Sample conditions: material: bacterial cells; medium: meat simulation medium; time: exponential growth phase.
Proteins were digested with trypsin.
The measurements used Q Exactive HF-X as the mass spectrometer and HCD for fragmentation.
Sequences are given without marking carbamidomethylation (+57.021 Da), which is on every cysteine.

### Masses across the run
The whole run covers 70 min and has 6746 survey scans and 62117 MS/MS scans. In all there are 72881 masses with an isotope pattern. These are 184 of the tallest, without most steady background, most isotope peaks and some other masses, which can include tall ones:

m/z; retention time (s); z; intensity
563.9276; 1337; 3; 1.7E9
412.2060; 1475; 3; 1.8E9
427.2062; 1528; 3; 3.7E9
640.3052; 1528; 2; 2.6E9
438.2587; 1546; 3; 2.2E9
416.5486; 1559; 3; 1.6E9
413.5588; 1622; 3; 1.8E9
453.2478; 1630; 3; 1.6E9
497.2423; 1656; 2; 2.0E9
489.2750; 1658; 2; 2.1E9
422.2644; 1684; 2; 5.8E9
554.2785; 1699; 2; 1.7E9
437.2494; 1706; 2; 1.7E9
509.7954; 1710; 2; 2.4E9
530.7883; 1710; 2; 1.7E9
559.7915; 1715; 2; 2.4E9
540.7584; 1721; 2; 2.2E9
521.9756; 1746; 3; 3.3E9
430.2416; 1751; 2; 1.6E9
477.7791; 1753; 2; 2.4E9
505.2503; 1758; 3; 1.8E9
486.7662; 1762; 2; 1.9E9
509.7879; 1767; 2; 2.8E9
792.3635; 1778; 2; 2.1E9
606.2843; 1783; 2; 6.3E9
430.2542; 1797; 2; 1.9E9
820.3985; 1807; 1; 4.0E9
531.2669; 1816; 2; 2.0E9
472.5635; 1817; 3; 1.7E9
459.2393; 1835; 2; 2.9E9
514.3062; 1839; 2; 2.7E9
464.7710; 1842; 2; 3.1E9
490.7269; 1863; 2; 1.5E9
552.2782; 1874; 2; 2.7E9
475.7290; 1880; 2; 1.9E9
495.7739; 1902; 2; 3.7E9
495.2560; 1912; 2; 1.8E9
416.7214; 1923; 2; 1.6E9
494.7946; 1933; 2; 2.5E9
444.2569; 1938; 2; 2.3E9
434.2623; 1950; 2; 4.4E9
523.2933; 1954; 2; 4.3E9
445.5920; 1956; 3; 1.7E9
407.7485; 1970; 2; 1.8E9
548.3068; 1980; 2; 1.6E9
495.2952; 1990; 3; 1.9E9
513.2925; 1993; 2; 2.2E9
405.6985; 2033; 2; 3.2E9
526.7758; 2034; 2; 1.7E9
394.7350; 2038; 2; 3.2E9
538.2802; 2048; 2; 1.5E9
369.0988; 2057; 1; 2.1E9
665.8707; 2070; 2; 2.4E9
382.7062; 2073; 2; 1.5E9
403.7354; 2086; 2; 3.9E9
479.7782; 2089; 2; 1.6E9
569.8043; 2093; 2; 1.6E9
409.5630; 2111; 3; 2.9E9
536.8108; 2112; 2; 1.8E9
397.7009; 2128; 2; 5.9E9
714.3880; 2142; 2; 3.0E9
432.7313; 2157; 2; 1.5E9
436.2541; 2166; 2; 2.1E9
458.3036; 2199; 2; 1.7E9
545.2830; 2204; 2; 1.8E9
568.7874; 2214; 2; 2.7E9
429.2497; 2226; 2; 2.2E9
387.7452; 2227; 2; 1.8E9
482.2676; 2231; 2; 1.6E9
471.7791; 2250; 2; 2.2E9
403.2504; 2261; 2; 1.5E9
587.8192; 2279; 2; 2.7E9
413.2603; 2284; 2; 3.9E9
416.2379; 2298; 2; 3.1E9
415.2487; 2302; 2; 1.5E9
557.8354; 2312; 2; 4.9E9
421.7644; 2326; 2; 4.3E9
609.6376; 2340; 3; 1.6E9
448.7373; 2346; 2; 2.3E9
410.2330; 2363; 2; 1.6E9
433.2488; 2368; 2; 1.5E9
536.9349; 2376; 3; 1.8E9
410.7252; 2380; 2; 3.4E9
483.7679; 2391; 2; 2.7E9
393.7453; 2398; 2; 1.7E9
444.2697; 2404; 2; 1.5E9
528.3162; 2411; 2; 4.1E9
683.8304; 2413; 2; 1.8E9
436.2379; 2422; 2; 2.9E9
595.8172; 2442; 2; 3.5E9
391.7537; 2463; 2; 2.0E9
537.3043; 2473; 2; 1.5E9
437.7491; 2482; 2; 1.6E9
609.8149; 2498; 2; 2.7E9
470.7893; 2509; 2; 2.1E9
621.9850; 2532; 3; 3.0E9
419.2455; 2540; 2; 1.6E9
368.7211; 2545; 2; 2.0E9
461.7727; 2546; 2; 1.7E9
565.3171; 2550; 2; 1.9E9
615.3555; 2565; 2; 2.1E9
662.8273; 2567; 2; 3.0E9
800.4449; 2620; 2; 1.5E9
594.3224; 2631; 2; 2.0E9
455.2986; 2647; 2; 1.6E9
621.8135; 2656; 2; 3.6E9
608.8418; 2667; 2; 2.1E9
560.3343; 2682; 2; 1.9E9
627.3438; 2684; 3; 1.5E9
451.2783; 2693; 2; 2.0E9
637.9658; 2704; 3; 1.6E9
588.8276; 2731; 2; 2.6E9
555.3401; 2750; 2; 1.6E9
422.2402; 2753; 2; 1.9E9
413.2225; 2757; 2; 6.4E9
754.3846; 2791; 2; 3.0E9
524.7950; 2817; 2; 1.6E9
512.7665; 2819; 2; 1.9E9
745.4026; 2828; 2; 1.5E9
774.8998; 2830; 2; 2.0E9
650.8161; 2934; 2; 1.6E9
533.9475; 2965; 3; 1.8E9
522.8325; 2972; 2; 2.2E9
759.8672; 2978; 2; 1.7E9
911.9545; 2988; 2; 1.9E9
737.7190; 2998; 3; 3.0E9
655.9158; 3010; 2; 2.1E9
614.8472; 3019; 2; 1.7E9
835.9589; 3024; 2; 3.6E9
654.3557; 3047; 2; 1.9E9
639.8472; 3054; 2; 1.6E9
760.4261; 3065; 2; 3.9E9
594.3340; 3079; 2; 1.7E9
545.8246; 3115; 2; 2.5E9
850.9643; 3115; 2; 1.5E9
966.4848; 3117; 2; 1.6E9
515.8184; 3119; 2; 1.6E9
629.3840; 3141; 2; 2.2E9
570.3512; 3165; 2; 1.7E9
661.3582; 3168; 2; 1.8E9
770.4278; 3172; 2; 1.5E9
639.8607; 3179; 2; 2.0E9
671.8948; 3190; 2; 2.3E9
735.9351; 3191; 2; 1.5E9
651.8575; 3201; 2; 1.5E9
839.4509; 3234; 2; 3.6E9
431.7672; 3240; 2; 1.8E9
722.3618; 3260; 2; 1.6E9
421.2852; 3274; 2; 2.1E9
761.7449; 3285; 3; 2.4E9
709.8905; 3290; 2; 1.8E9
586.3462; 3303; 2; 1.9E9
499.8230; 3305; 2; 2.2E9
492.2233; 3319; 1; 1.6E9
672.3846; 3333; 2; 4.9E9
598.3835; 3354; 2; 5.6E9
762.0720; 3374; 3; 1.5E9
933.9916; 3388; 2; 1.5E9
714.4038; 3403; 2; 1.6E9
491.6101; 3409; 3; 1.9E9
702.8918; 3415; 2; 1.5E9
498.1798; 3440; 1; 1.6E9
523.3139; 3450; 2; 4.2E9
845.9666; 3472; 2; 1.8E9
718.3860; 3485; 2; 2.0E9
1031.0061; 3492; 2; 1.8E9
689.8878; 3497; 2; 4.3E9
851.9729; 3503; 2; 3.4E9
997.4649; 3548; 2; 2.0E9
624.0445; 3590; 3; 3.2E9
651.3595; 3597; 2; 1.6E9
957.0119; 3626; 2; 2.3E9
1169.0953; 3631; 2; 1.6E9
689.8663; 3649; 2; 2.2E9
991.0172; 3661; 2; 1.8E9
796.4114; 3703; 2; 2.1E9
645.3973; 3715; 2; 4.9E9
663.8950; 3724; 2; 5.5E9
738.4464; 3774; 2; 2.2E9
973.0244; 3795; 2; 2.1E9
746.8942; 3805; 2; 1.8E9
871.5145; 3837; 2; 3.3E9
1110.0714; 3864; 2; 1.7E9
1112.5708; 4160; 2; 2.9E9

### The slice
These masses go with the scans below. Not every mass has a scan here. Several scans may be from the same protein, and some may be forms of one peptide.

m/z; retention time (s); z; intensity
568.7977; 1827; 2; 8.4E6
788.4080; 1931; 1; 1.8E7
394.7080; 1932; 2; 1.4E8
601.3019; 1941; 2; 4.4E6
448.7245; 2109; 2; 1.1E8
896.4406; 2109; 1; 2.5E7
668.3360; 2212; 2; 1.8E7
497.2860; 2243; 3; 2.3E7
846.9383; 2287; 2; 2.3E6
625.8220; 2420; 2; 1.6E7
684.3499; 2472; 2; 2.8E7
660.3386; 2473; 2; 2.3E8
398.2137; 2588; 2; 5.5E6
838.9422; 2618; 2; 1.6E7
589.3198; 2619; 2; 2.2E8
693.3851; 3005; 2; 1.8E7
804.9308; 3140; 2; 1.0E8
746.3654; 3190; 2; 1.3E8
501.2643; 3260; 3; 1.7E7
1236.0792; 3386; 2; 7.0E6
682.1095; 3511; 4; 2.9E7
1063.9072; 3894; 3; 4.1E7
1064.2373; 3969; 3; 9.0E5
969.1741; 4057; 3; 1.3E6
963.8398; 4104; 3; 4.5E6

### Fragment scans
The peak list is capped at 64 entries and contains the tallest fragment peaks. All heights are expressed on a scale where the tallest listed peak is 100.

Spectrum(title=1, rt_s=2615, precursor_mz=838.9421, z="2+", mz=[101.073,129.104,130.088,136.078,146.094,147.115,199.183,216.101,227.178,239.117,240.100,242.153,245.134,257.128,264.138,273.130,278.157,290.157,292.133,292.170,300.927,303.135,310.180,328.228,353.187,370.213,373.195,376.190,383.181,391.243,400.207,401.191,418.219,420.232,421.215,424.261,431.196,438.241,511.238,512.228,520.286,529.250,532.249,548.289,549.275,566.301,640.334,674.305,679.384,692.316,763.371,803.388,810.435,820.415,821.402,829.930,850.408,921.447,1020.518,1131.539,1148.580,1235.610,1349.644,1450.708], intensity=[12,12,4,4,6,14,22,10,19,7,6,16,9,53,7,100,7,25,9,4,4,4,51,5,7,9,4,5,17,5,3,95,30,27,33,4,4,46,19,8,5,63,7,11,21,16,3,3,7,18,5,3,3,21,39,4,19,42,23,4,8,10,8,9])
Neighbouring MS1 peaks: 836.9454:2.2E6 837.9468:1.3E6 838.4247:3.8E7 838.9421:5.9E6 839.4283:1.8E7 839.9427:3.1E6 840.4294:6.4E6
Interpreted peaks:
ion	m/z
y8	921.447
y9	1020.518
a2	199.183
b2	227.178
y7	850.408
y1	147.115
imm(Q)	101.073
y1-H2O	129.104
y11	1235.610
y13	1450.708
y12	1349.644
y10	1148.580
y2	278.157
b3	328.228
y4	520.286
y6	763.371
y3	391.243
y1-NH3	130.088
p-H2O++	829.930
internal TNSQ	431.196
b4-H2O	424.261
internal TNS	303.135
b6-NH3	640.334
Match: LLTNSQVASNEELMK 0.99
Source protein: Pyruvate dehydrogenase (CKN69_08860, A0A2R7ZVM7)

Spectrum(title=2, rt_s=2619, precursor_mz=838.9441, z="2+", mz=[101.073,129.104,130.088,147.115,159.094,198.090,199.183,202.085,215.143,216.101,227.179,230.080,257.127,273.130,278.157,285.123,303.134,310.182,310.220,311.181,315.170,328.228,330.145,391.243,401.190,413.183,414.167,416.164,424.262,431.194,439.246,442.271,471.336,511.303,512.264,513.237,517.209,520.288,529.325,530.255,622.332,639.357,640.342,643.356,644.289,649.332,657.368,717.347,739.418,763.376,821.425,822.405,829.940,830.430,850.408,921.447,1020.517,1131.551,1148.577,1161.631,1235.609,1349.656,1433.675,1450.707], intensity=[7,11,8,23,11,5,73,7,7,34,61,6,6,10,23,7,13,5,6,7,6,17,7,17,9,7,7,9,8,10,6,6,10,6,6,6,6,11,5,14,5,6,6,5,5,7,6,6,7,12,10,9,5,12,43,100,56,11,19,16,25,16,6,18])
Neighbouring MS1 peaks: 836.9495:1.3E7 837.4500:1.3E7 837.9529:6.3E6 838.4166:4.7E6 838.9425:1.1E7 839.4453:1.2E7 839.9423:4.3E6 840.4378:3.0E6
The same precursor as scan 1 and at about the same time. Shared peaks include that scan's y6, y7, y8, y9, y10, y11, y12 and y13.
Interpreted peaks:
ion	m/z
y8	921.447
a2	199.183
b2	227.179
y9	1020.517
y7	850.408
internal TN	216.101
y11	1235.609
y1	147.115
y2	278.157
y10	1148.577
y13	1450.707
y3	391.243
b3	328.228
y12	1349.656
internal TNS	303.134
y6	763.376
p-NH3++	830.430
y1-H2O	129.104
y4	520.288
y10-NH3	1131.551
internal TNSQ	431.194
y1-NH3	130.088
b4-H2O	424.262
internal TNS-H2O	285.123
y5	649.332
imm(Q)	101.073
internal LT	215.143
internal NS	202.085
internal NSQ	330.145
b6-NH3	640.342
b6	657.368
y13-NH3++	717.347
b4	442.271
y13-NH3	1433.675
b6-H2O	639.357
b3-H2O	310.220
internal SQV	315.170
p-H2O++	829.940
internal TN-H2O	198.090
Match: LLTNSQVASNEELMK 0.99
Source protein: Pyruvate dehydrogenase (CKN69_08860, A0A2R7ZVM7)

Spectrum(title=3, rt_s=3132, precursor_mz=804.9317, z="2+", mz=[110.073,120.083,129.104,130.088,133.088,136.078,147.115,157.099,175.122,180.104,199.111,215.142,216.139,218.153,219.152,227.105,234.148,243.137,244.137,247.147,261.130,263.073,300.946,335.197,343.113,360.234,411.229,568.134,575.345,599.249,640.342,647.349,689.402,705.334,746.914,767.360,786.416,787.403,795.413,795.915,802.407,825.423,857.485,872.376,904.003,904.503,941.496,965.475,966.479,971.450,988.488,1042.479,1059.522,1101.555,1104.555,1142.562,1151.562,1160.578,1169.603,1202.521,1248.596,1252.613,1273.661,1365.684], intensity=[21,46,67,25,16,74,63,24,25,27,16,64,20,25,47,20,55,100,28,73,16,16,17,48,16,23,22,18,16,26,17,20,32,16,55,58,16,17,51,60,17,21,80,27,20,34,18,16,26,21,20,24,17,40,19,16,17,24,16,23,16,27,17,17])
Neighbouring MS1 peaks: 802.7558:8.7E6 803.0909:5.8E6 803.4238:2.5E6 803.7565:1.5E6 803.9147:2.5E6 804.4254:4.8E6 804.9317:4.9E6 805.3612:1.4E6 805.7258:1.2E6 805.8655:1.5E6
Interpreted peaks:
ion	m/z
imm(Y)	136.078
y1-H2O	129.104
y1	147.115
p-NH3++	795.915
y2	234.148
y13++	746.914
y3	335.197
y12++	689.402
b5	599.249
y1-NH3	130.088
b10	1160.578
b7	825.423
y2-H2O	216.139
b8	988.488
b11	1273.661
b9	1059.522
b10-H2O	1142.562
Match: DDRPDLLYATLTSK selected as M+1 0.99
Source protein: Protein translocase subunit SecA (secA, A0A2R7ZY25)

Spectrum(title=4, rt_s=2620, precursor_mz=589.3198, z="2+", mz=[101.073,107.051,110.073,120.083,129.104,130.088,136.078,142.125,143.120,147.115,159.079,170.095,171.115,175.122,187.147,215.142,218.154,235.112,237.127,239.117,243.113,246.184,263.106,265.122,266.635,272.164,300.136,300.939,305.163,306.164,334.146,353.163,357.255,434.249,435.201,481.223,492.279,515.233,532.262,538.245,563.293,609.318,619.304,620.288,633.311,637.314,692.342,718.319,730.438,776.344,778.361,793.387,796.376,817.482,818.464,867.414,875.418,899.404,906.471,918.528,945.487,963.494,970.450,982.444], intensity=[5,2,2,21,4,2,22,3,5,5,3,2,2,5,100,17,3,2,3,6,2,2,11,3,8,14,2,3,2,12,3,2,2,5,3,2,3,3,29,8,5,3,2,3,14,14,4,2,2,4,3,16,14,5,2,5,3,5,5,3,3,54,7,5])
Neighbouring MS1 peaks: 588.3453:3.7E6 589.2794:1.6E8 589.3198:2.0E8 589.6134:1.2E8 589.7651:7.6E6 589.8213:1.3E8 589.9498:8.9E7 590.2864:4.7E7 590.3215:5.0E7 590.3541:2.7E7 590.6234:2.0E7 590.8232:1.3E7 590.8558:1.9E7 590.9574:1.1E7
Interpreted peaks:
ion	m/z
a2	187.147
y9	963.494
b2	215.142
y7	793.387
b3	272.164
y4	434.249
internal IG-CO	143.120
y1	147.115
y5	563.293
y8	906.471
y6	692.342
y1-H2O	129.104
y9-H2O	945.487
y1-NH3	130.088
y2	246.184
internal IG	171.115
Match: TIGLTEEGMVK 0.99
Source protein: Protein translocase subunit SecA (secA, A0A2R7ZY25)
Apparently also in the isolation window: THNQGVFDAYTPEMR (3+, m/z 589.28): y1 175.122, b2 239.117, y2 306.164, b3 353.163, b4 481.223, y4 532.262, b5 538.245, y5 633.311, b6 637.314, y6 796.376, y7 867.414, b9 970.450, y8 982.444

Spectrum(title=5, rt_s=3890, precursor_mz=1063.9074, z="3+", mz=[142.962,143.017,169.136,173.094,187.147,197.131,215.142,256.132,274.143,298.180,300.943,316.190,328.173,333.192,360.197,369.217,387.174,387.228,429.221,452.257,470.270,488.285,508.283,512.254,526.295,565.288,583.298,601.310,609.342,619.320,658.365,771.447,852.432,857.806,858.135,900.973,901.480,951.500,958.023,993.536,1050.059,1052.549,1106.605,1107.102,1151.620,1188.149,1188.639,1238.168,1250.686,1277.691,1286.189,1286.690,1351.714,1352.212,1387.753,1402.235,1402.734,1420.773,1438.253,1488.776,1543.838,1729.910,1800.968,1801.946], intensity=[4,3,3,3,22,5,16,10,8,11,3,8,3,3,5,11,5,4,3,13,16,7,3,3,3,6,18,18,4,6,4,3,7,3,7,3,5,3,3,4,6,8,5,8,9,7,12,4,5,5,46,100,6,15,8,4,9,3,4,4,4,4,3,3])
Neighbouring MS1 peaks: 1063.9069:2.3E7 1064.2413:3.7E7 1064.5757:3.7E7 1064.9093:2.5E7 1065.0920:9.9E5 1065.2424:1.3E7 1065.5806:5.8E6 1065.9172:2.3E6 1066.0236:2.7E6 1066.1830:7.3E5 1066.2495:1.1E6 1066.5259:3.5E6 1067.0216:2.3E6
Interpreted peaks:
ion	m/z
y24++ 13C	1286.690
y24++	1286.189
a2	187.147
b6-H2O	601.310
b2	215.142
b5-H2O	470.270
y25++ 13C	1352.212
b4-H2O	369.217
b3-H2O	298.180
internal TAT-H2O	256.132
y10	1151.620
y26++ 13C	1402.734
y9	1052.549
b3	316.190
y21++ 13C	1107.102
internal TAT	274.143
y12	1387.753
y22++	1188.149
y7	852.432
y20++	1050.059
b6	619.320
y25++	1351.714
internal PVY	360.197
y24-NH3++	1277.691
y21++	1106.605
y11	1250.686
b2-H2O	197.131
y17++ 13C	901.480
y14	1543.838
y16	1729.910
internal PVYLNA	658.365
y26++	1402.235
b4	387.228
y5	609.342
internal TMPV	429.221
internal TA	173.094
internal MPV	328.173
y3	333.192
y17++	900.973
y8	951.500
Match: TLTATMPVYLNALAGEGVHVVTVNEYLASR 0.99
Source protein: Protein translocase subunit SecA (secA, A0A2R7ZY25)

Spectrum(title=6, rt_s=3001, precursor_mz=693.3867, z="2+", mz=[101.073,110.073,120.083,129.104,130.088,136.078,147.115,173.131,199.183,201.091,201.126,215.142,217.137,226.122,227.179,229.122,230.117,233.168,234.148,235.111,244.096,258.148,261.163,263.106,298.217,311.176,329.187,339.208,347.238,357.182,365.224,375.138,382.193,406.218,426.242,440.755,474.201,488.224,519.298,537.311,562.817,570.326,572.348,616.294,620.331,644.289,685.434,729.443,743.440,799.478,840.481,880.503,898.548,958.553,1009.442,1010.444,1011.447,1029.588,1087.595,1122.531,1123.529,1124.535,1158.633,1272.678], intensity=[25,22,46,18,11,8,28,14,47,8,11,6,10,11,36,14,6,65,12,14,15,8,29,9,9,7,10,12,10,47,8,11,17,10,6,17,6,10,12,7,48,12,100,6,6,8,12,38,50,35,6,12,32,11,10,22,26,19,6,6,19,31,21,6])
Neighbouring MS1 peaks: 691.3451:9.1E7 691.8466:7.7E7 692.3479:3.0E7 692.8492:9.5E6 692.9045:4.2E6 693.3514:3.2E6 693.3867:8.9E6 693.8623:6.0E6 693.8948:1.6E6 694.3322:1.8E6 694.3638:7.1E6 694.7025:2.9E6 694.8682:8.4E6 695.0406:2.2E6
Interpreted peaks:
ion	m/z
y5	572.348
b3	357.182
y7	799.478
y8	898.548
y1	147.115
imm(Q)	101.073
y9	1029.588
y1-H2O	129.104
b2	229.122
internal IPQ	339.208
y6	685.434
y10-H2O++	570.326
y2	234.148
internal DQM	375.138
y1-NH3	130.088
a2	201.126
y3	347.238
b4	488.224
a3	329.187
internal PQLS	426.242
y11	1272.678
Match: IDQMVNIPQLSK 0.99
Source protein: Pyruvate dehydrogenase (CKN69_08860, A0A2R7ZVM7)

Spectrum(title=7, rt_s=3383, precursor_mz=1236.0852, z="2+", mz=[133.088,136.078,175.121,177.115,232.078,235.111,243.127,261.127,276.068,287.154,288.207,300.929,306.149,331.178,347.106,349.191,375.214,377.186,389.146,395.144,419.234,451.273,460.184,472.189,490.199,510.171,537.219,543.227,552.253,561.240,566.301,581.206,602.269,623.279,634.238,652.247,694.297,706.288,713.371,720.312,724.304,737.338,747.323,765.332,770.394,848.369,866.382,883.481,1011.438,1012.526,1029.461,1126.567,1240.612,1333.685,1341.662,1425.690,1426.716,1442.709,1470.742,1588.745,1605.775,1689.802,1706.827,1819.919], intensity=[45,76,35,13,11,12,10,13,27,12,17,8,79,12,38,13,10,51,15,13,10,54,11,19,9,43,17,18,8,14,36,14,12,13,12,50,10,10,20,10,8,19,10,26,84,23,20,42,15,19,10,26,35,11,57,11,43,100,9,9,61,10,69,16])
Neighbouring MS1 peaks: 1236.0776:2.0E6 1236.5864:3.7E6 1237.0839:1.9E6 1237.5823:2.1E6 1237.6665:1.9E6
Interpreted peaks:
ion	m/z
y12	1442.709
y6	770.394
b3	306.149
imm(Y)	136.078
y14	1706.827
y13	1605.775
y11	1341.662
y3	451.273
b4	377.186
b6	652.247
internal YACD	510.171
y7	883.481
internal ACD	347.106
y4	566.301
y1	175.121
y10	1240.612
internal CD	276.068
b7	765.332
y9	1126.567
b8-H2O	848.369
y5	713.371
b8	866.382
a7	737.338
y8	1012.526
b5	537.219
y2	288.207
y15	1819.919
b9-H2O	1011.438
internal YAC	395.144
a4	349.191
b6-H2O	634.238
internal AY	235.111
internal AC	232.078
y12-NH3	1425.690
y14-NH3	1689.802
b7-H2O	747.323
y13-NH3	1588.745
Match: AAYACDITYTTNNELGFDYLR 0.99
Source protein: Protein translocase subunit SecA (secA, A0A2R7ZY25)

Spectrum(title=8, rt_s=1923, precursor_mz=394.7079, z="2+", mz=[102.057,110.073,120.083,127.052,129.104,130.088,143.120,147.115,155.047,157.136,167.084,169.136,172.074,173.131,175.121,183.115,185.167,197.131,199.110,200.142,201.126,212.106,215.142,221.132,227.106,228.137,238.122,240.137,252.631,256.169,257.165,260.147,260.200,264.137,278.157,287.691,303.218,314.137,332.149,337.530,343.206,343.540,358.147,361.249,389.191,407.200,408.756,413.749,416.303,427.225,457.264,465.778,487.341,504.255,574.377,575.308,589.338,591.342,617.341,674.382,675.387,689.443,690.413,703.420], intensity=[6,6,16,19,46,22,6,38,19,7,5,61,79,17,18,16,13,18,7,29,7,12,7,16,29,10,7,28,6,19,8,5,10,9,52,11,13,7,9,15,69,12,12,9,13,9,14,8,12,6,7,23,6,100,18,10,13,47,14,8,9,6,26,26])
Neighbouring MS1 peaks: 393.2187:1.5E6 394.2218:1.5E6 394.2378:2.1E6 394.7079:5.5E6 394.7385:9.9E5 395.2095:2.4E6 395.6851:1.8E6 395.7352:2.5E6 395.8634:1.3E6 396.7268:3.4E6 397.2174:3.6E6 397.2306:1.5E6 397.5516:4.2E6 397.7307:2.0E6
Interpreted peaks:
ion	m/z
y4	504.255
b2	172.074
y2	278.157
y1-H2O	129.104
y1	147.115
y1-NH3	130.088
b2-NH3	155.047
y5	617.341
y3-H2O	389.191
internal PEM	358.147
y3	407.200
a3	257.165
y4++	252.631
imm(E)	102.057
y2-H2O	260.147
Match: GNIPEMK 0.99
Source protein: Protein translocase subunit SecA (secA, A0A2R7ZY25)

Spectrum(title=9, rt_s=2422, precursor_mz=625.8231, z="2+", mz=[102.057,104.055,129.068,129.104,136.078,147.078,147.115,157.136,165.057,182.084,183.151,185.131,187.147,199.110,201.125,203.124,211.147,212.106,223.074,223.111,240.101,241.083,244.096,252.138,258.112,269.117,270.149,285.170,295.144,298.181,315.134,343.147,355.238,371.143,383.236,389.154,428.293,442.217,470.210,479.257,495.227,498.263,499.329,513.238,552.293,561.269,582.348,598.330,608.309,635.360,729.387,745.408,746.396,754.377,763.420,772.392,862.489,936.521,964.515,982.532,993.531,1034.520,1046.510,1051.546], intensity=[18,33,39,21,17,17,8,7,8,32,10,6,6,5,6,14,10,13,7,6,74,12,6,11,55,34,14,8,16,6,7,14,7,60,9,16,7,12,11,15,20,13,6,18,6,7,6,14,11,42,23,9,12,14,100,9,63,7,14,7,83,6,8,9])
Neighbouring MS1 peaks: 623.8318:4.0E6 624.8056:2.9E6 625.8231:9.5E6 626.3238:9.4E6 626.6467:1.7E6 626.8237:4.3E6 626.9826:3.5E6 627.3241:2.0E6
Interpreted peaks:
ion	m/z
y6	763.420
y8	993.531
b2-H2O	240.101
y7	862.489
b3-H2O	371.143
b2	258.112
y5	635.360
y2	269.117
imm(M)	104.055
y1	182.084
a1	102.057
imm(Y)	136.078
b3	389.154
y4	479.257
b6-H2O	754.377
b8-H2O	964.515
b2-NH3	241.083
y6-NH3	746.396
b4-H2O	470.210
internal PL	211.147
internal PL-CO	183.151
b6	772.392
y6-H2O	745.408
b9-H2O	1051.546
internal QR	285.170
b8	982.532
y9-H2O++	552.293
internal PLS	298.181
internal LS	201.125
Match: EQMVQRPLSY 0.99
Source protein: Protein translocase subunit SecA (secA, A0A2R7ZY25)

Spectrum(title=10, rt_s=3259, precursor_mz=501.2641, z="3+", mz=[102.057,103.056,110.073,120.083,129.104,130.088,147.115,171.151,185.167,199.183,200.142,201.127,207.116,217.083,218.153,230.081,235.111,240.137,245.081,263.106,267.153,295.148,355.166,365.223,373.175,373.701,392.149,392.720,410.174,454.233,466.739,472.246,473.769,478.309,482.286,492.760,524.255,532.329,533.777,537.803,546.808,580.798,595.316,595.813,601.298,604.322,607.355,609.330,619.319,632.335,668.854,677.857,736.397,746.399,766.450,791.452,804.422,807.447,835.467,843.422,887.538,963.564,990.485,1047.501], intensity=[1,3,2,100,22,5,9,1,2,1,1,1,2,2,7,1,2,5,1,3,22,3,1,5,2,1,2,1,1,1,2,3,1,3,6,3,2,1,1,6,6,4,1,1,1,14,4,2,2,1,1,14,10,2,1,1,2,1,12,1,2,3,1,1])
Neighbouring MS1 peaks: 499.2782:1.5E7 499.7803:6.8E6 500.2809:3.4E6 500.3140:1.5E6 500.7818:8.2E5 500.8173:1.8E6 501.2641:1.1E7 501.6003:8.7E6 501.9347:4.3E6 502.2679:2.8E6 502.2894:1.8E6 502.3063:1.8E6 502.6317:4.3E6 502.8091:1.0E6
Interpreted peaks:
ion	m/z
imm(F)	120.083
y1-H2O	129.104
a2	267.153
y10++	604.322
y11++	677.857
y7	835.467
y6	736.397
y1	147.115
y2	218.153
y8++	482.286
y9-H2O++	537.803
y9++	546.808
y3	365.223
y1-NH3	130.088
y5	607.355
internal FD	263.106
y4	478.309
y8	963.564
b2	295.148
internal DEKV	472.246
internal DE-CO	217.083
internal FD-CO	235.111
internal FDE	392.149
internal DEK	373.175
y2-NH3	201.127
imm(E)	102.057
internal DE	245.081
y10-NH3++	595.813
y2-H2O	200.142
b3	410.174
y8-NH3++	473.769
y11-H2O++	668.854
y10-H2O++	595.316
internal DEK-H2O	355.166
Match: FFDEKVEELFAK 0.99
Source protein: Pyruvate dehydrogenase (CKN69_08860, A0A2R7ZVM7)

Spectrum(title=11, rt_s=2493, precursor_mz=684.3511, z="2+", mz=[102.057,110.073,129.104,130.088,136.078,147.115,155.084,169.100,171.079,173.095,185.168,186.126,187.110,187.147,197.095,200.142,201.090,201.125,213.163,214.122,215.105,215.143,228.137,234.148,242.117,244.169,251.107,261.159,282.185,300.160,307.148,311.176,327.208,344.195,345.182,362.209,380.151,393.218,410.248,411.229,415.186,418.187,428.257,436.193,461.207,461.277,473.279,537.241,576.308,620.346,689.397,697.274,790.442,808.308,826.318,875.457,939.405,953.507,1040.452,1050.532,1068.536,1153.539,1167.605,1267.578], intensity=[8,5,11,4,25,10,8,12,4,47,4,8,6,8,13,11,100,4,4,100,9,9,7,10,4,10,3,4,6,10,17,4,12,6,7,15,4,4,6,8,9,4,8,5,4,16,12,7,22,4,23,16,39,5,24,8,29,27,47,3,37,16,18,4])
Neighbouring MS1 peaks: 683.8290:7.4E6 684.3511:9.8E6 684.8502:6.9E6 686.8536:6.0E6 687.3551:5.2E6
Interpreted peaks:
ion	m/z
b2	201.090
a2	173.095
y7	790.442
y9	1068.536
y8	953.507
imm(Y)	136.078
y6	689.397
y5	576.308
y10	1167.605
y4	461.277
y3	362.209
y1-H2O	129.104
internal VQ-CO	200.142
y2	234.148
y1	147.115
b3	300.160
b4	415.186
internal VD	215.105
internal TI	215.143
imm(E)	102.057
internal TI-CO	187.147
internal VQ	228.137
y3-NH3	345.182
y3-H2O	344.195
internal VD-CO	187.110
y1-NH3	130.088
internal DYT	380.151
y9-H2O	1050.532
Match: AEVDYTIDVQSK 0.99
Source protein: Protein translocase subunit SecA (secA, A0A2R7ZY25)
Apparently also in the isolation window: VNITLECTECK (2+, m/z 683.83): b2 214.122, y2 307.148, b3 327.208, b4 428.257, y3 436.193, y4 537.241, y5 697.274, y6 826.318, y7 939.405, y8 1040.452, y9 1153.539, y10 1267.578

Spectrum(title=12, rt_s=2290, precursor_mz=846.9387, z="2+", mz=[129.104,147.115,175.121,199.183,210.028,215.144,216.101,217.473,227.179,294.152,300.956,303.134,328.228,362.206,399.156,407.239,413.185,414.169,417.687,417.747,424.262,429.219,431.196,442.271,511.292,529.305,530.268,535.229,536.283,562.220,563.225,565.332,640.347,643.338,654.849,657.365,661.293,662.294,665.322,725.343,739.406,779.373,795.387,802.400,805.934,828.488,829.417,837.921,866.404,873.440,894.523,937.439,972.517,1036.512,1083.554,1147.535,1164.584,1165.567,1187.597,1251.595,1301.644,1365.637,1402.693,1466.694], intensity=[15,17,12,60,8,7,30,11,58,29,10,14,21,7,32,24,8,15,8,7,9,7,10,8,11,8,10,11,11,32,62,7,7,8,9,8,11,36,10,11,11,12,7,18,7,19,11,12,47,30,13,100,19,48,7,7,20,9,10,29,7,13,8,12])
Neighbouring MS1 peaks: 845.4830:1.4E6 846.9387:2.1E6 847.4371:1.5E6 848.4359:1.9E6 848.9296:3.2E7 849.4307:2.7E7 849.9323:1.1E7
Against scan 2, this peptide measures about 15.99 Da heavier. Recurring here: scan 2's b2, b3, b4, b6 and y1. Moved by the same mass: that scan's y2 to 294.152, y3 to 407.239, y4 to 536.283, y5 to 665.322, y6 to 779.373.
Interpreted peaks:
ion	m/z
y8	937.439
a2	199.183
b2	227.179
y9	1036.512
y7	866.404
y8-CH4SO	873.440
internal TN	216.101
y2	294.152
y11	1251.595
y3	407.239
b3	328.228
y10	1164.584
y9-CH4SO	972.517
y7-CH4SO	802.400
y1	147.115
y1-H2O	129.104
internal TNS	303.134
y12	1365.637
y6	779.373
y13	1466.694
p-H2O++	837.921
b5-H2O	511.292
b7-NH3	739.406
y4	536.283
y13-NH3++	725.343
internal TNSQ	431.196
y5	665.322
b4-H2O	424.262
b6	657.365
b4	442.271
b5	529.305
y13-CH4SO	1402.693
y10-NH3	1147.535
b6-NH3	640.347
y12-CH4SO	1301.644
internal LT	215.144
Match: LLTNSQVASNEELM[Oxidation]K 0.99
Source protein: Pyruvate dehydrogenase (CKN69_08860, A0A2R7ZVM7)

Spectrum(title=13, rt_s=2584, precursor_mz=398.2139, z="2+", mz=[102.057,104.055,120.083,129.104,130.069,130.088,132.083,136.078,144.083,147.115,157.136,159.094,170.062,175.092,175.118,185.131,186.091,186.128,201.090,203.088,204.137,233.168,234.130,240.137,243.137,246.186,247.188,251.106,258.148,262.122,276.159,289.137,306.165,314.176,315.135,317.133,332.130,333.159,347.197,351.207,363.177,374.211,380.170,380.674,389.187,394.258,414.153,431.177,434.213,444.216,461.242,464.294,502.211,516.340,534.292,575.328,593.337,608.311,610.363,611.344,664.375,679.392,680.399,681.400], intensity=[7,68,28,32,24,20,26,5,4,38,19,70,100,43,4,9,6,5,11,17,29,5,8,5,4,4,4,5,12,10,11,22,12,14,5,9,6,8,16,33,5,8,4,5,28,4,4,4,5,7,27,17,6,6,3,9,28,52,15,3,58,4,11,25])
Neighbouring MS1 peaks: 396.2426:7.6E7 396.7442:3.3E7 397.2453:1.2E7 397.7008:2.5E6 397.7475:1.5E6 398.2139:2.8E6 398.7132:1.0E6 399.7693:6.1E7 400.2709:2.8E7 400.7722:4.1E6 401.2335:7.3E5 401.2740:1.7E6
Interpreted peaks:
ion	m/z
imm(M)	104.055
y6	664.375
a2	175.092
y1	147.115
y3	351.207
y1-H2O	129.104
y2	204.137
y5	593.337
imm(F)	120.083
y1-NH3	130.088
b2	203.088
y4	464.294
internal AEL	314.176
y5-H2O	575.328
imm(E)	102.057
b3	332.130
y2-H2O	186.128
Match: MAELFGK 0.99
Source protein: Pyruvate dehydrogenase (CKN69_08860, A0A2R7ZVM7)

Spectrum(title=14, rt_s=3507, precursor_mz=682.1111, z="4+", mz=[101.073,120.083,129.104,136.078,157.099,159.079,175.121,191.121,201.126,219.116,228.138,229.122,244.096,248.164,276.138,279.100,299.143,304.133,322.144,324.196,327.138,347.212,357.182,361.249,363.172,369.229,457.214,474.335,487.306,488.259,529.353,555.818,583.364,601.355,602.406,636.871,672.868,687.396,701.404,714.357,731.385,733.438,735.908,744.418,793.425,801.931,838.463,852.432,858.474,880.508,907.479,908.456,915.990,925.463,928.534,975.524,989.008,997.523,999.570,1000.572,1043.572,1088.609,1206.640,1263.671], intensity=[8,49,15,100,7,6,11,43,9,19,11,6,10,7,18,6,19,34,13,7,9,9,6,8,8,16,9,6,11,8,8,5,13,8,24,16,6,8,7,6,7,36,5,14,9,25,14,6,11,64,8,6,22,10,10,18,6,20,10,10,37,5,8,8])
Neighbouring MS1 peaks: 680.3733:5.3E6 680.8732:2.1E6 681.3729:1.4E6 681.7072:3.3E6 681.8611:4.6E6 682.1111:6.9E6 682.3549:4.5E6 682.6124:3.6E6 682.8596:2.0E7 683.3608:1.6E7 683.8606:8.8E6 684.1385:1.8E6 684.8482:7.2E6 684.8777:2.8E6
Interpreted peaks:
ion	m/z
imm(Y)	136.078
imm(F)	120.083
a2	191.121
y14++	801.931
y16++	915.990
y17++	997.523
b2	219.116
b3	276.138
y8	975.524
y11++	636.871
internal GV-CO	129.104
y7	838.463
y13++	744.418
y1	175.121
y4	487.306
y15++	858.474
internal NL	228.138
internal EN	244.096
y14-NH3++	793.425
internal VE-CO	201.126
y12++	687.396
imm(Q)	101.073
y16-NH3++	907.479
y10++	601.355
b7	731.385
y6	701.404
internal GV	157.099
y17-NH3++	989.008
internal ENL	357.182
internal YD	279.100
b7-NH3	714.357
internal VE	229.122
y13-NH3++	735.908
y9	1088.609
Match: AFGVENLYDIDNTALIHHVDQALR selected as M+1 0.99
Source protein: Protein translocase subunit SecA (secA, A0A2R7ZY25)

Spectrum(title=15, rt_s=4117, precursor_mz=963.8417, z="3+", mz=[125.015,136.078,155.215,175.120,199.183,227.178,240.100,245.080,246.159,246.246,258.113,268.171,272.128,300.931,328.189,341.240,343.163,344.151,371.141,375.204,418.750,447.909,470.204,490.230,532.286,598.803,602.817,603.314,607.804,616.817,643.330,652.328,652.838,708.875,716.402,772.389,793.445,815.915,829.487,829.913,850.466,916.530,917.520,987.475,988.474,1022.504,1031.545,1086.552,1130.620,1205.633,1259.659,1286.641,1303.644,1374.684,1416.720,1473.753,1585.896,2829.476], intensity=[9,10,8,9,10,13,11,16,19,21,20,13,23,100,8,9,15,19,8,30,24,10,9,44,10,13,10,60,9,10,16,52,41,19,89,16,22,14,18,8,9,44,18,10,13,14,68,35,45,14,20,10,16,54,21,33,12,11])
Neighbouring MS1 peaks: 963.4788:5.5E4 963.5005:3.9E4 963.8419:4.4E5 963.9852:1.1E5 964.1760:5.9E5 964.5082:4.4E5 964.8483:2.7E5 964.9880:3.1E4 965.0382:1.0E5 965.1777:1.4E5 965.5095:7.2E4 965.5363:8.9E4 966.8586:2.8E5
Interpreted peaks:
ion	m/z
y6	716.402
y9	1031.545
y5	603.314
y12	1374.684
b11++	652.328
y10	1130.620
y4	490.230
y8	916.530
y13	1473.753
y3	375.204
b12	1416.720
y11	1259.659
b2	258.113
b12++	708.875
y2	246.159
internal VDE	344.151
y7	829.487
b11-H2O++	643.330
b6	772.389
b11	1303.644
internal DE	245.080
b18-NH3++	1022.504
b14++	815.915
internal IL	227.178
b2-H2O	240.100
b17++	987.475
b10++	616.817
imm(Y)	136.078
internal IL-CO	199.183
b11-NH3	1286.641
y1	175.120
b4-H2O	470.204
b10-H2O++	607.804
b3-H2O	371.141
internal IVD	328.189
Match: EQMVQRPLSYAIVDEVDSILIDEAR 0.99
Source protein: Protein translocase subunit SecA (secA, A0A2R7ZY25)

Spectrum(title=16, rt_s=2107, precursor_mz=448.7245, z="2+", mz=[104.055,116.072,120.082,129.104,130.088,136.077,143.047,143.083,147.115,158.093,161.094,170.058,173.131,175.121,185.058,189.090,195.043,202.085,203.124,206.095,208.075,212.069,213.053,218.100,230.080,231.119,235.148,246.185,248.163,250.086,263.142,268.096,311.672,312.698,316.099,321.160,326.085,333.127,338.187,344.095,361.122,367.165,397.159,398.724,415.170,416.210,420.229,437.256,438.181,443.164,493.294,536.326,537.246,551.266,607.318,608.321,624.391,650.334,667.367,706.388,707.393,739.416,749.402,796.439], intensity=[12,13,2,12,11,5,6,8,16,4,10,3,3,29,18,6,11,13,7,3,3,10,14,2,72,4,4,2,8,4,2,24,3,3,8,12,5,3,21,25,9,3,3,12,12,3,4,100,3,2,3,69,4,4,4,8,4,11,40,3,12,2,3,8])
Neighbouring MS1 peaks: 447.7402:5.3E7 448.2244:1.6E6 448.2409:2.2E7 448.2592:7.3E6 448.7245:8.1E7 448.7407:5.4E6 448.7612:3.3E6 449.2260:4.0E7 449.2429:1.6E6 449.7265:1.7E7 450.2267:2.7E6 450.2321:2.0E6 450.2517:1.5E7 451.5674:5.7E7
Interpreted peaks:
ion	m/z
y3	437.256
b2	230.080
y4	536.326
y5	667.367
y1	175.121
b3-NH3	344.095
y2	338.187
b2-NH3	213.053
a2	202.085
y2-NH3	321.160
imm(M)	104.055
b2-H2O	212.069
b3	361.122
internal MV-CO	203.124
imm(Y)	136.077
internal MV	231.119
y3-NH3	420.229
internal VY-CO	235.148
y1-NH3	158.093
a3	333.127
b4-NH3	443.164
internal VY	263.142
Match: DNMVVYR 0.99
Source protein: Protein translocase subunit SecA (secA, A0A2R7ZY25)

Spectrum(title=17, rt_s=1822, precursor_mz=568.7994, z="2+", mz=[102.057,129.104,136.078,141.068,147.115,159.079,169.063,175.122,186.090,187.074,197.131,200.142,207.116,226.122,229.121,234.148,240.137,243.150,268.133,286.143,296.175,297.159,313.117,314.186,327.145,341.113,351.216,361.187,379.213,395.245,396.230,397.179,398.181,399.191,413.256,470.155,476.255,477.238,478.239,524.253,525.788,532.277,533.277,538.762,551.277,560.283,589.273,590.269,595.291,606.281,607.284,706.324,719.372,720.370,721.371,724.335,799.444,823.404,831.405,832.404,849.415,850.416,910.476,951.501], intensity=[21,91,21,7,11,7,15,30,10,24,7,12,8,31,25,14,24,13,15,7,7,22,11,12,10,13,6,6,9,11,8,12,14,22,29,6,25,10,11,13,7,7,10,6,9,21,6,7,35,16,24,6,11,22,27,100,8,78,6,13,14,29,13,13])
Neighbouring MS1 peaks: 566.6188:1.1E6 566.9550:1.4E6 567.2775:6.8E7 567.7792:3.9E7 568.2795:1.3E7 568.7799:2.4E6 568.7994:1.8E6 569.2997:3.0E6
Interpreted peaks:
ion	m/z
y6	724.335
y7	823.404
y5	595.291
y1	175.122
b4	413.256
y8++	476.255
internal VE	229.121
internal AD	187.074
b3-NH3	297.159
imm(E)	102.057
imm(Y)	136.078
p-NH3++	560.283
b2-NH3	169.063
internal NK	243.150
y4	524.253
y8	951.501
b3	314.186
b4-H2O	395.245
y9++	533.277
b2	186.090
b4-NH3	396.230
b3-H2O	296.175
internal AD-CO	159.079
y3	361.187
y6-H2O	706.324
Match: ANKVEAYADR 0.99
Source protein: Protein translocase subunit SecA (secA, A0A2R7ZY25)

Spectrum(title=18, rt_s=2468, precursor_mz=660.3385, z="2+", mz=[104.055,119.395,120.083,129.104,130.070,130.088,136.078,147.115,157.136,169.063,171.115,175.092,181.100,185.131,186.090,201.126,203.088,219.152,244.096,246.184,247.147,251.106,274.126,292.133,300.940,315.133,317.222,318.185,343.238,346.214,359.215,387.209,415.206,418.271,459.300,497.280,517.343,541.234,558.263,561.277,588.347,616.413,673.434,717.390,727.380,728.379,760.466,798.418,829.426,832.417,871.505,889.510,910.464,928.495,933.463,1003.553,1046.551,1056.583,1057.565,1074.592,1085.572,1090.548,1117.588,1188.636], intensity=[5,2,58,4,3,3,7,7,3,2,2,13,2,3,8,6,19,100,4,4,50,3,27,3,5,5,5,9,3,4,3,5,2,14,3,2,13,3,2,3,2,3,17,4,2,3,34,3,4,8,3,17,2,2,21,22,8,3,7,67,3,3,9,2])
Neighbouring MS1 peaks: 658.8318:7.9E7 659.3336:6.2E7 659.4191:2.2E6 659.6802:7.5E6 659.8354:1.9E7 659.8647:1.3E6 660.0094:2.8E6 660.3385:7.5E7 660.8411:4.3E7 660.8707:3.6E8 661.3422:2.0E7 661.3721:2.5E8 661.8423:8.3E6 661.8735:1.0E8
Interpreted peaks:
ion	m/z
b3	274.126
y8	933.463
b2	203.088
a2	175.092
y10	1117.588
y7	832.417
y9	1046.551
y1	147.115
y2-NH3	201.126
b4	387.209
imm(M)	104.055
y6	717.390
y3	346.214
y1-H2O	129.104
y4	459.300
a4	359.215
y1-NH3	130.088
y11	1188.636
y5	588.347
Match: MAALTDEELQAK 0.99
Source protein: Protein translocase subunit SecA (secA, A0A2R7ZY25)
Apparently also in the isolation window: FVANESGVVTAVK (2+, m/z 660.87): y2 246.184, b2 247.147, y3 317.222, b3 318.185, y4 418.271, y5 517.343, b5 561.277, y6 616.413, y7 673.434, y8 760.466, y9 889.510, y10 1003.553, y11 1074.592

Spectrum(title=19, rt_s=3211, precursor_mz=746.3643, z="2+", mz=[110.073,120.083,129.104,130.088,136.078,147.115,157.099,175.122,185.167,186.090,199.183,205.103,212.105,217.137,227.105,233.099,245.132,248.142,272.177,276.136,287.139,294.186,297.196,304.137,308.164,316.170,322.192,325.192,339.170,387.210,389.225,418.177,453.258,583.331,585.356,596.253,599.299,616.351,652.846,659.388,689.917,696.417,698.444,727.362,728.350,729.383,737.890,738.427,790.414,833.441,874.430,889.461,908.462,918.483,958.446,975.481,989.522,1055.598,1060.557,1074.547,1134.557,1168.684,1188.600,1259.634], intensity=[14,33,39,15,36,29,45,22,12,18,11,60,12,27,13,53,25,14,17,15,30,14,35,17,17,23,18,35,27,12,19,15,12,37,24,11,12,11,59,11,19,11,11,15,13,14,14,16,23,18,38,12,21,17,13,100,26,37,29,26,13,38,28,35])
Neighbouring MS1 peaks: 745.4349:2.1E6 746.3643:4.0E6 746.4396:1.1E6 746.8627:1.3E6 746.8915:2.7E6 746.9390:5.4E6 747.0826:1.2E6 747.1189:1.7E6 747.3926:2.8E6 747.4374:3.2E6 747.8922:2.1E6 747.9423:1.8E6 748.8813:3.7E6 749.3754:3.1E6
Interpreted peaks:
ion	m/z
y7	975.481
a2	205.103
b2	233.099
y6	874.430
imm(Y)	136.078
y10	1259.634
imm(F)	120.083
y9	1188.600
y8	1074.547
y1	175.122
y2	322.192
b3	304.137
b4	418.177
y5	727.362
y7-NH3	958.446
y4	599.299
Match: TMANVTFQNYFR 0.99
Source protein: Protein translocase subunit SecA (secA, A0A2R7ZY25)

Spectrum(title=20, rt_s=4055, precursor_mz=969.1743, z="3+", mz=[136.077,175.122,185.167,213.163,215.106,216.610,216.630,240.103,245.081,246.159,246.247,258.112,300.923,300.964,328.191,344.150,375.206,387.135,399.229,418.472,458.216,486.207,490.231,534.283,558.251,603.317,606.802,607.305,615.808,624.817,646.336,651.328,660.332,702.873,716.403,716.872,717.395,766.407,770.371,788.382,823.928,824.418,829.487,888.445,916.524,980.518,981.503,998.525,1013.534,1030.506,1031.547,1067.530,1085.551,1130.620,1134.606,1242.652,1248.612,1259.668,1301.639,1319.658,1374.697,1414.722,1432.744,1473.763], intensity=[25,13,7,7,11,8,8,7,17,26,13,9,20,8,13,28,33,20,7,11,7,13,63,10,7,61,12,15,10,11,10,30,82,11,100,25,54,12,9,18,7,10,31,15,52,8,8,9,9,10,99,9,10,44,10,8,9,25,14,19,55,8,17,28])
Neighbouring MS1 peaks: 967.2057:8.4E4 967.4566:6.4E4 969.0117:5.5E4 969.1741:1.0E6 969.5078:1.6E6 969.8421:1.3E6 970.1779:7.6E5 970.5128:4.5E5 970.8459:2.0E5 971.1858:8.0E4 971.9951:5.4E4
Against scan 15, the neutral mass is about 16.00 Da heavier. Recurring here: that scan's y6, y7, y8, y9, y10, y11, y12 and y13. Shifted by that mass, divided by the ion's charge: that scan's b6 to 788.382, b10++ to 624.817, b11 to 1319.658, b11++ to 660.332, b12 to 1432.744.
Interpreted peaks:
ion	m/z
y6	716.403
y9	1031.547
b11++	660.332
y4	490.231
y5	603.317
y12	1374.697
y8	916.524
y10	1130.620
y3	375.206
y7	829.487
b11-H2O++	651.328
internal VDE	344.150
y13	1473.763
y2	246.159
imm(Y)	136.077
b12++	716.872
y11	1259.668
b3-H2O	387.135
b11	1319.658
b6	788.382
internal DE	245.081
b12	1432.744
b15++	888.445
b11-H2O	1301.639
b4-H2O	486.207
y1	175.122
internal IVD	328.191
b13++	766.407
internal VD	215.106
b10++	624.817
b9-H2O++	534.283
b9	1085.551
b18-NH3++	1030.506
b10-H2O++	615.808
b2	258.112
b10	1248.612
b9-H2O	1067.530
y9-H2O	1013.534
b6-H2O	770.371
b8	998.525
b8-NH3	981.503
y22-NH3++	1242.652
b8-H2O	980.518
b12-H2O	1414.722
internal AIVD	399.229
b2-H2O	240.103
internal IV-CO	185.167
b14++	823.928
internal IV	213.163
Match: EQM[Oxidation]VQRPLSYAIVDEVDSILIDEAR 0.99
Source protein: Protein translocase subunit SecA (secA, A0A2R7ZY25)

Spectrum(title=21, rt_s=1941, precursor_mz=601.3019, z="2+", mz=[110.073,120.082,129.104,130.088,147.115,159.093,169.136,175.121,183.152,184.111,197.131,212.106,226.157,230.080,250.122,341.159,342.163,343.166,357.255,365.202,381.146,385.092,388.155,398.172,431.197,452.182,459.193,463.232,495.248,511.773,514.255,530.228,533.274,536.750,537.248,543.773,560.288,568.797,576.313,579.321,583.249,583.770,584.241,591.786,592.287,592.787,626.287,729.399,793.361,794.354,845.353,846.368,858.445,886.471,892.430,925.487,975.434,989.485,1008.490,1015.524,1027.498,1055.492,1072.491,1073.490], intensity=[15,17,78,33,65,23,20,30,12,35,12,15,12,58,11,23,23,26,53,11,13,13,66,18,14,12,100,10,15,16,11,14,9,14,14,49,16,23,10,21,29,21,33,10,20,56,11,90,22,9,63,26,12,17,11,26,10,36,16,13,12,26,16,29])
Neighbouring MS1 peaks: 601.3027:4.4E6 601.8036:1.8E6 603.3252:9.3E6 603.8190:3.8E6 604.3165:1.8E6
Interpreted peaks:
ion	m/z
y1-H2O	129.104
y1	147.115
b6	845.353
p-NH3++	592.787
y3	357.255
y1-NH3	130.088
b8	1055.492
imm(W)	159.093
y7	886.471
internal EERD	530.228
y8	1015.524
a8	1027.498
Match: WEEERDPIK 0.50
Source protein: Pyruvate dehydrogenase (CKN69_08860, A0A2R7ZVM7), if the peptide is right

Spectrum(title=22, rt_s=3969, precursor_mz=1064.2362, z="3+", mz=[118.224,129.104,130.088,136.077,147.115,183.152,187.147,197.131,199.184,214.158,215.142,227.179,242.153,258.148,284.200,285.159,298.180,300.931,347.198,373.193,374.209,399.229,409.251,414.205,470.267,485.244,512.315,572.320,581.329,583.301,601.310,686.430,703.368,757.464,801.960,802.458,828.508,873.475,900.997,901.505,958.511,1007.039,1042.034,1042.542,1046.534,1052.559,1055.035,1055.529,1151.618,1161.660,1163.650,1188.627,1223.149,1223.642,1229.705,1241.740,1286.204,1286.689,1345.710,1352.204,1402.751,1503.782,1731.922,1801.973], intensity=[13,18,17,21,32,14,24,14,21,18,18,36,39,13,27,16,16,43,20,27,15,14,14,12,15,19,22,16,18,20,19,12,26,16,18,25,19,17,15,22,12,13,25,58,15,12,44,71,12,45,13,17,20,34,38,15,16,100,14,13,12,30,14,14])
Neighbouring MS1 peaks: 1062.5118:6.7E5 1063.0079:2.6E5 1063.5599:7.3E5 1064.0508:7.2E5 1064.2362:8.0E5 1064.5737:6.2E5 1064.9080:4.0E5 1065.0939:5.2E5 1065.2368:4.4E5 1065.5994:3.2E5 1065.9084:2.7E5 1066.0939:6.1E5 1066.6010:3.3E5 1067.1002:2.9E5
Interpreted peaks:
ion	m/z
y24++	1286.689
y20-NH3++ 13C	1042.542
internal LAG	242.153
y20-NH3++	1042.034
a2	187.147
imm(Y)	136.077
b6-H2O	601.310
b2	215.142
y22++	1188.627
b3-H2O	298.180
b5-H2O	470.267
b2-H2O	197.131
y25++	1352.204
y9	1052.559
y10	1151.618
Match: TLTATMPVYLN[Deamidated]ALAGEGVHVVTVNEYLASR 0.50
Source protein: Protein translocase subunit SecA (secA, A0A2R7ZY25), if the peptide is right

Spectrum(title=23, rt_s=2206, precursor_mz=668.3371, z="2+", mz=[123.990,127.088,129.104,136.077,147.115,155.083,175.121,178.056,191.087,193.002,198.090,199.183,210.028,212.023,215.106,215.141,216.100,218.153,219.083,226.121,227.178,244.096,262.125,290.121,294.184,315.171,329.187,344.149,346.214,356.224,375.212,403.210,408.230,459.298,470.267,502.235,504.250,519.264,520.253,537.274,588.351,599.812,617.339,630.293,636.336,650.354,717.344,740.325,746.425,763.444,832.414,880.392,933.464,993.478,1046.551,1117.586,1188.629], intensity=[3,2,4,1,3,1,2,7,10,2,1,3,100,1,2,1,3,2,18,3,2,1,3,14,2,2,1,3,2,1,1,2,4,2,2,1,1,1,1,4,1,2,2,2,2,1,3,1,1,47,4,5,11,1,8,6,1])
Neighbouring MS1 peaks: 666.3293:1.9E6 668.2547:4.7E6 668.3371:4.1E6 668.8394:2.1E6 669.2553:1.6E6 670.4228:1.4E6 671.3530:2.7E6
Compared with scan 18, the neutral mass is about 16.00 Da heavier. The peaks in common include that scan's y1, y3, y4, y7, y8, y9, y10 and y11. Moved by the same mass: that scan's b2 to 219.083, b3 to 290.121, b4 to 403.210.
Interpreted peaks:
ion	m/z
b2	219.083
b3	290.121
y8	933.464
a2	191.087
y9	1046.551
y10	1117.586
y7	832.414
y1-H2O	129.104
a3	262.125
b3-CH4SO	226.121
y1	147.115
p-CH4SO++	636.336
y2	218.153
y3	346.214
y4	459.298
b4	403.210
b5	504.250
b2-CH4SO	155.083
y11	1188.629
y3-NH3	329.187
a4	375.212
Match: M[Oxidation]AALTDEELQAK 0.99
Source protein: Protein translocase subunit SecA (secA, A0A2R7ZY25)

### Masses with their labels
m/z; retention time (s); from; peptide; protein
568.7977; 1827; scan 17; ANKVEAYADR; secA
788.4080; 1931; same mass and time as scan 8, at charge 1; GNIPEMK; secA
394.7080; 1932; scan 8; GNIPEMK; secA
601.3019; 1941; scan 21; WEEERDPIK (only a guess); Pyruvate dehydrogenase (A0A2R7ZVM7), if the peptide is right
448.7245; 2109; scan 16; DNMVVYR; secA
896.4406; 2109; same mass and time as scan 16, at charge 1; DNMVVYR; secA
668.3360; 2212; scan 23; M[Oxidation]AALTDEELQAK; secA
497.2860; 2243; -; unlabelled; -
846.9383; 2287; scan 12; LLTNSQVASNEELM[Oxidation]K; Pyruvate dehydrogenase (A0A2R7ZVM7)
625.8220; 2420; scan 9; EQMVQRPLSY; secA
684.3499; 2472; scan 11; AEVDYTIDVQSK; secA
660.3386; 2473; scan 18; MAALTDEELQAK; secA
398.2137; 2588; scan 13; MAELFGK; Pyruvate dehydrogenase (A0A2R7ZVM7)
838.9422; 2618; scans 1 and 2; LLTNSQVASNEELMK; Pyruvate dehydrogenase (A0A2R7ZVM7)
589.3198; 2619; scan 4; TIGLTEEGMVK; secA
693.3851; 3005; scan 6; IDQMVNIPQLSK; Pyruvate dehydrogenase (A0A2R7ZVM7)
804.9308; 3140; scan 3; DDRPDLLYATLTSK selected as M+1; secA
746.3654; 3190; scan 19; TMANVTFQNYFR; secA
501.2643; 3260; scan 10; FFDEKVEELFAK; Pyruvate dehydrogenase (A0A2R7ZVM7)
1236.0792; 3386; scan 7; AAYACDITYTTNNELGFDYLR; secA
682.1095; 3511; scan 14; AFGVENLYDIDNTALIHHVDQALR selected as M+1; secA
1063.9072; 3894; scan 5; TLTATMPVYLNALAGEGVHVVTVNEYLASR; secA
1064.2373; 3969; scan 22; TLTATMPVYLN[Deamidated]ALAGEGVHVVTVNEYLASR (only a guess); secA, if the peptide is right
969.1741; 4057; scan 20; EQM[Oxidation]VQRPLSYAIVDEVDSILIDEAR; secA
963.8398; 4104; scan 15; EQMVQRPLSYAIVDEVDSILIDEAR; secA

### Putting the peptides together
- Scans 1, 2, 6, 10, 12 and 13: 4 peptides of Pyruvate dehydrogenase (CKN69_08860, A0A2R7ZVM7). These scans cover residues 28-39, 90-96, 190-201 and 281-295 of its 329 residues. Scan 21 may belong here too.
- Scans 3, 4, 5, 7, 8, 9, 11, 14, 15, 16, 17, 18, 19, 20 and 23: 13 peptides of Protein translocase subunit SecA (secA, A0A2R7ZY25). These scans cover residues 23-44, 95-101, 107-136, 166-218, 246-268, 272-295, 351-362 and 401-414 of its 842 residues. Scan 22 may belong here too.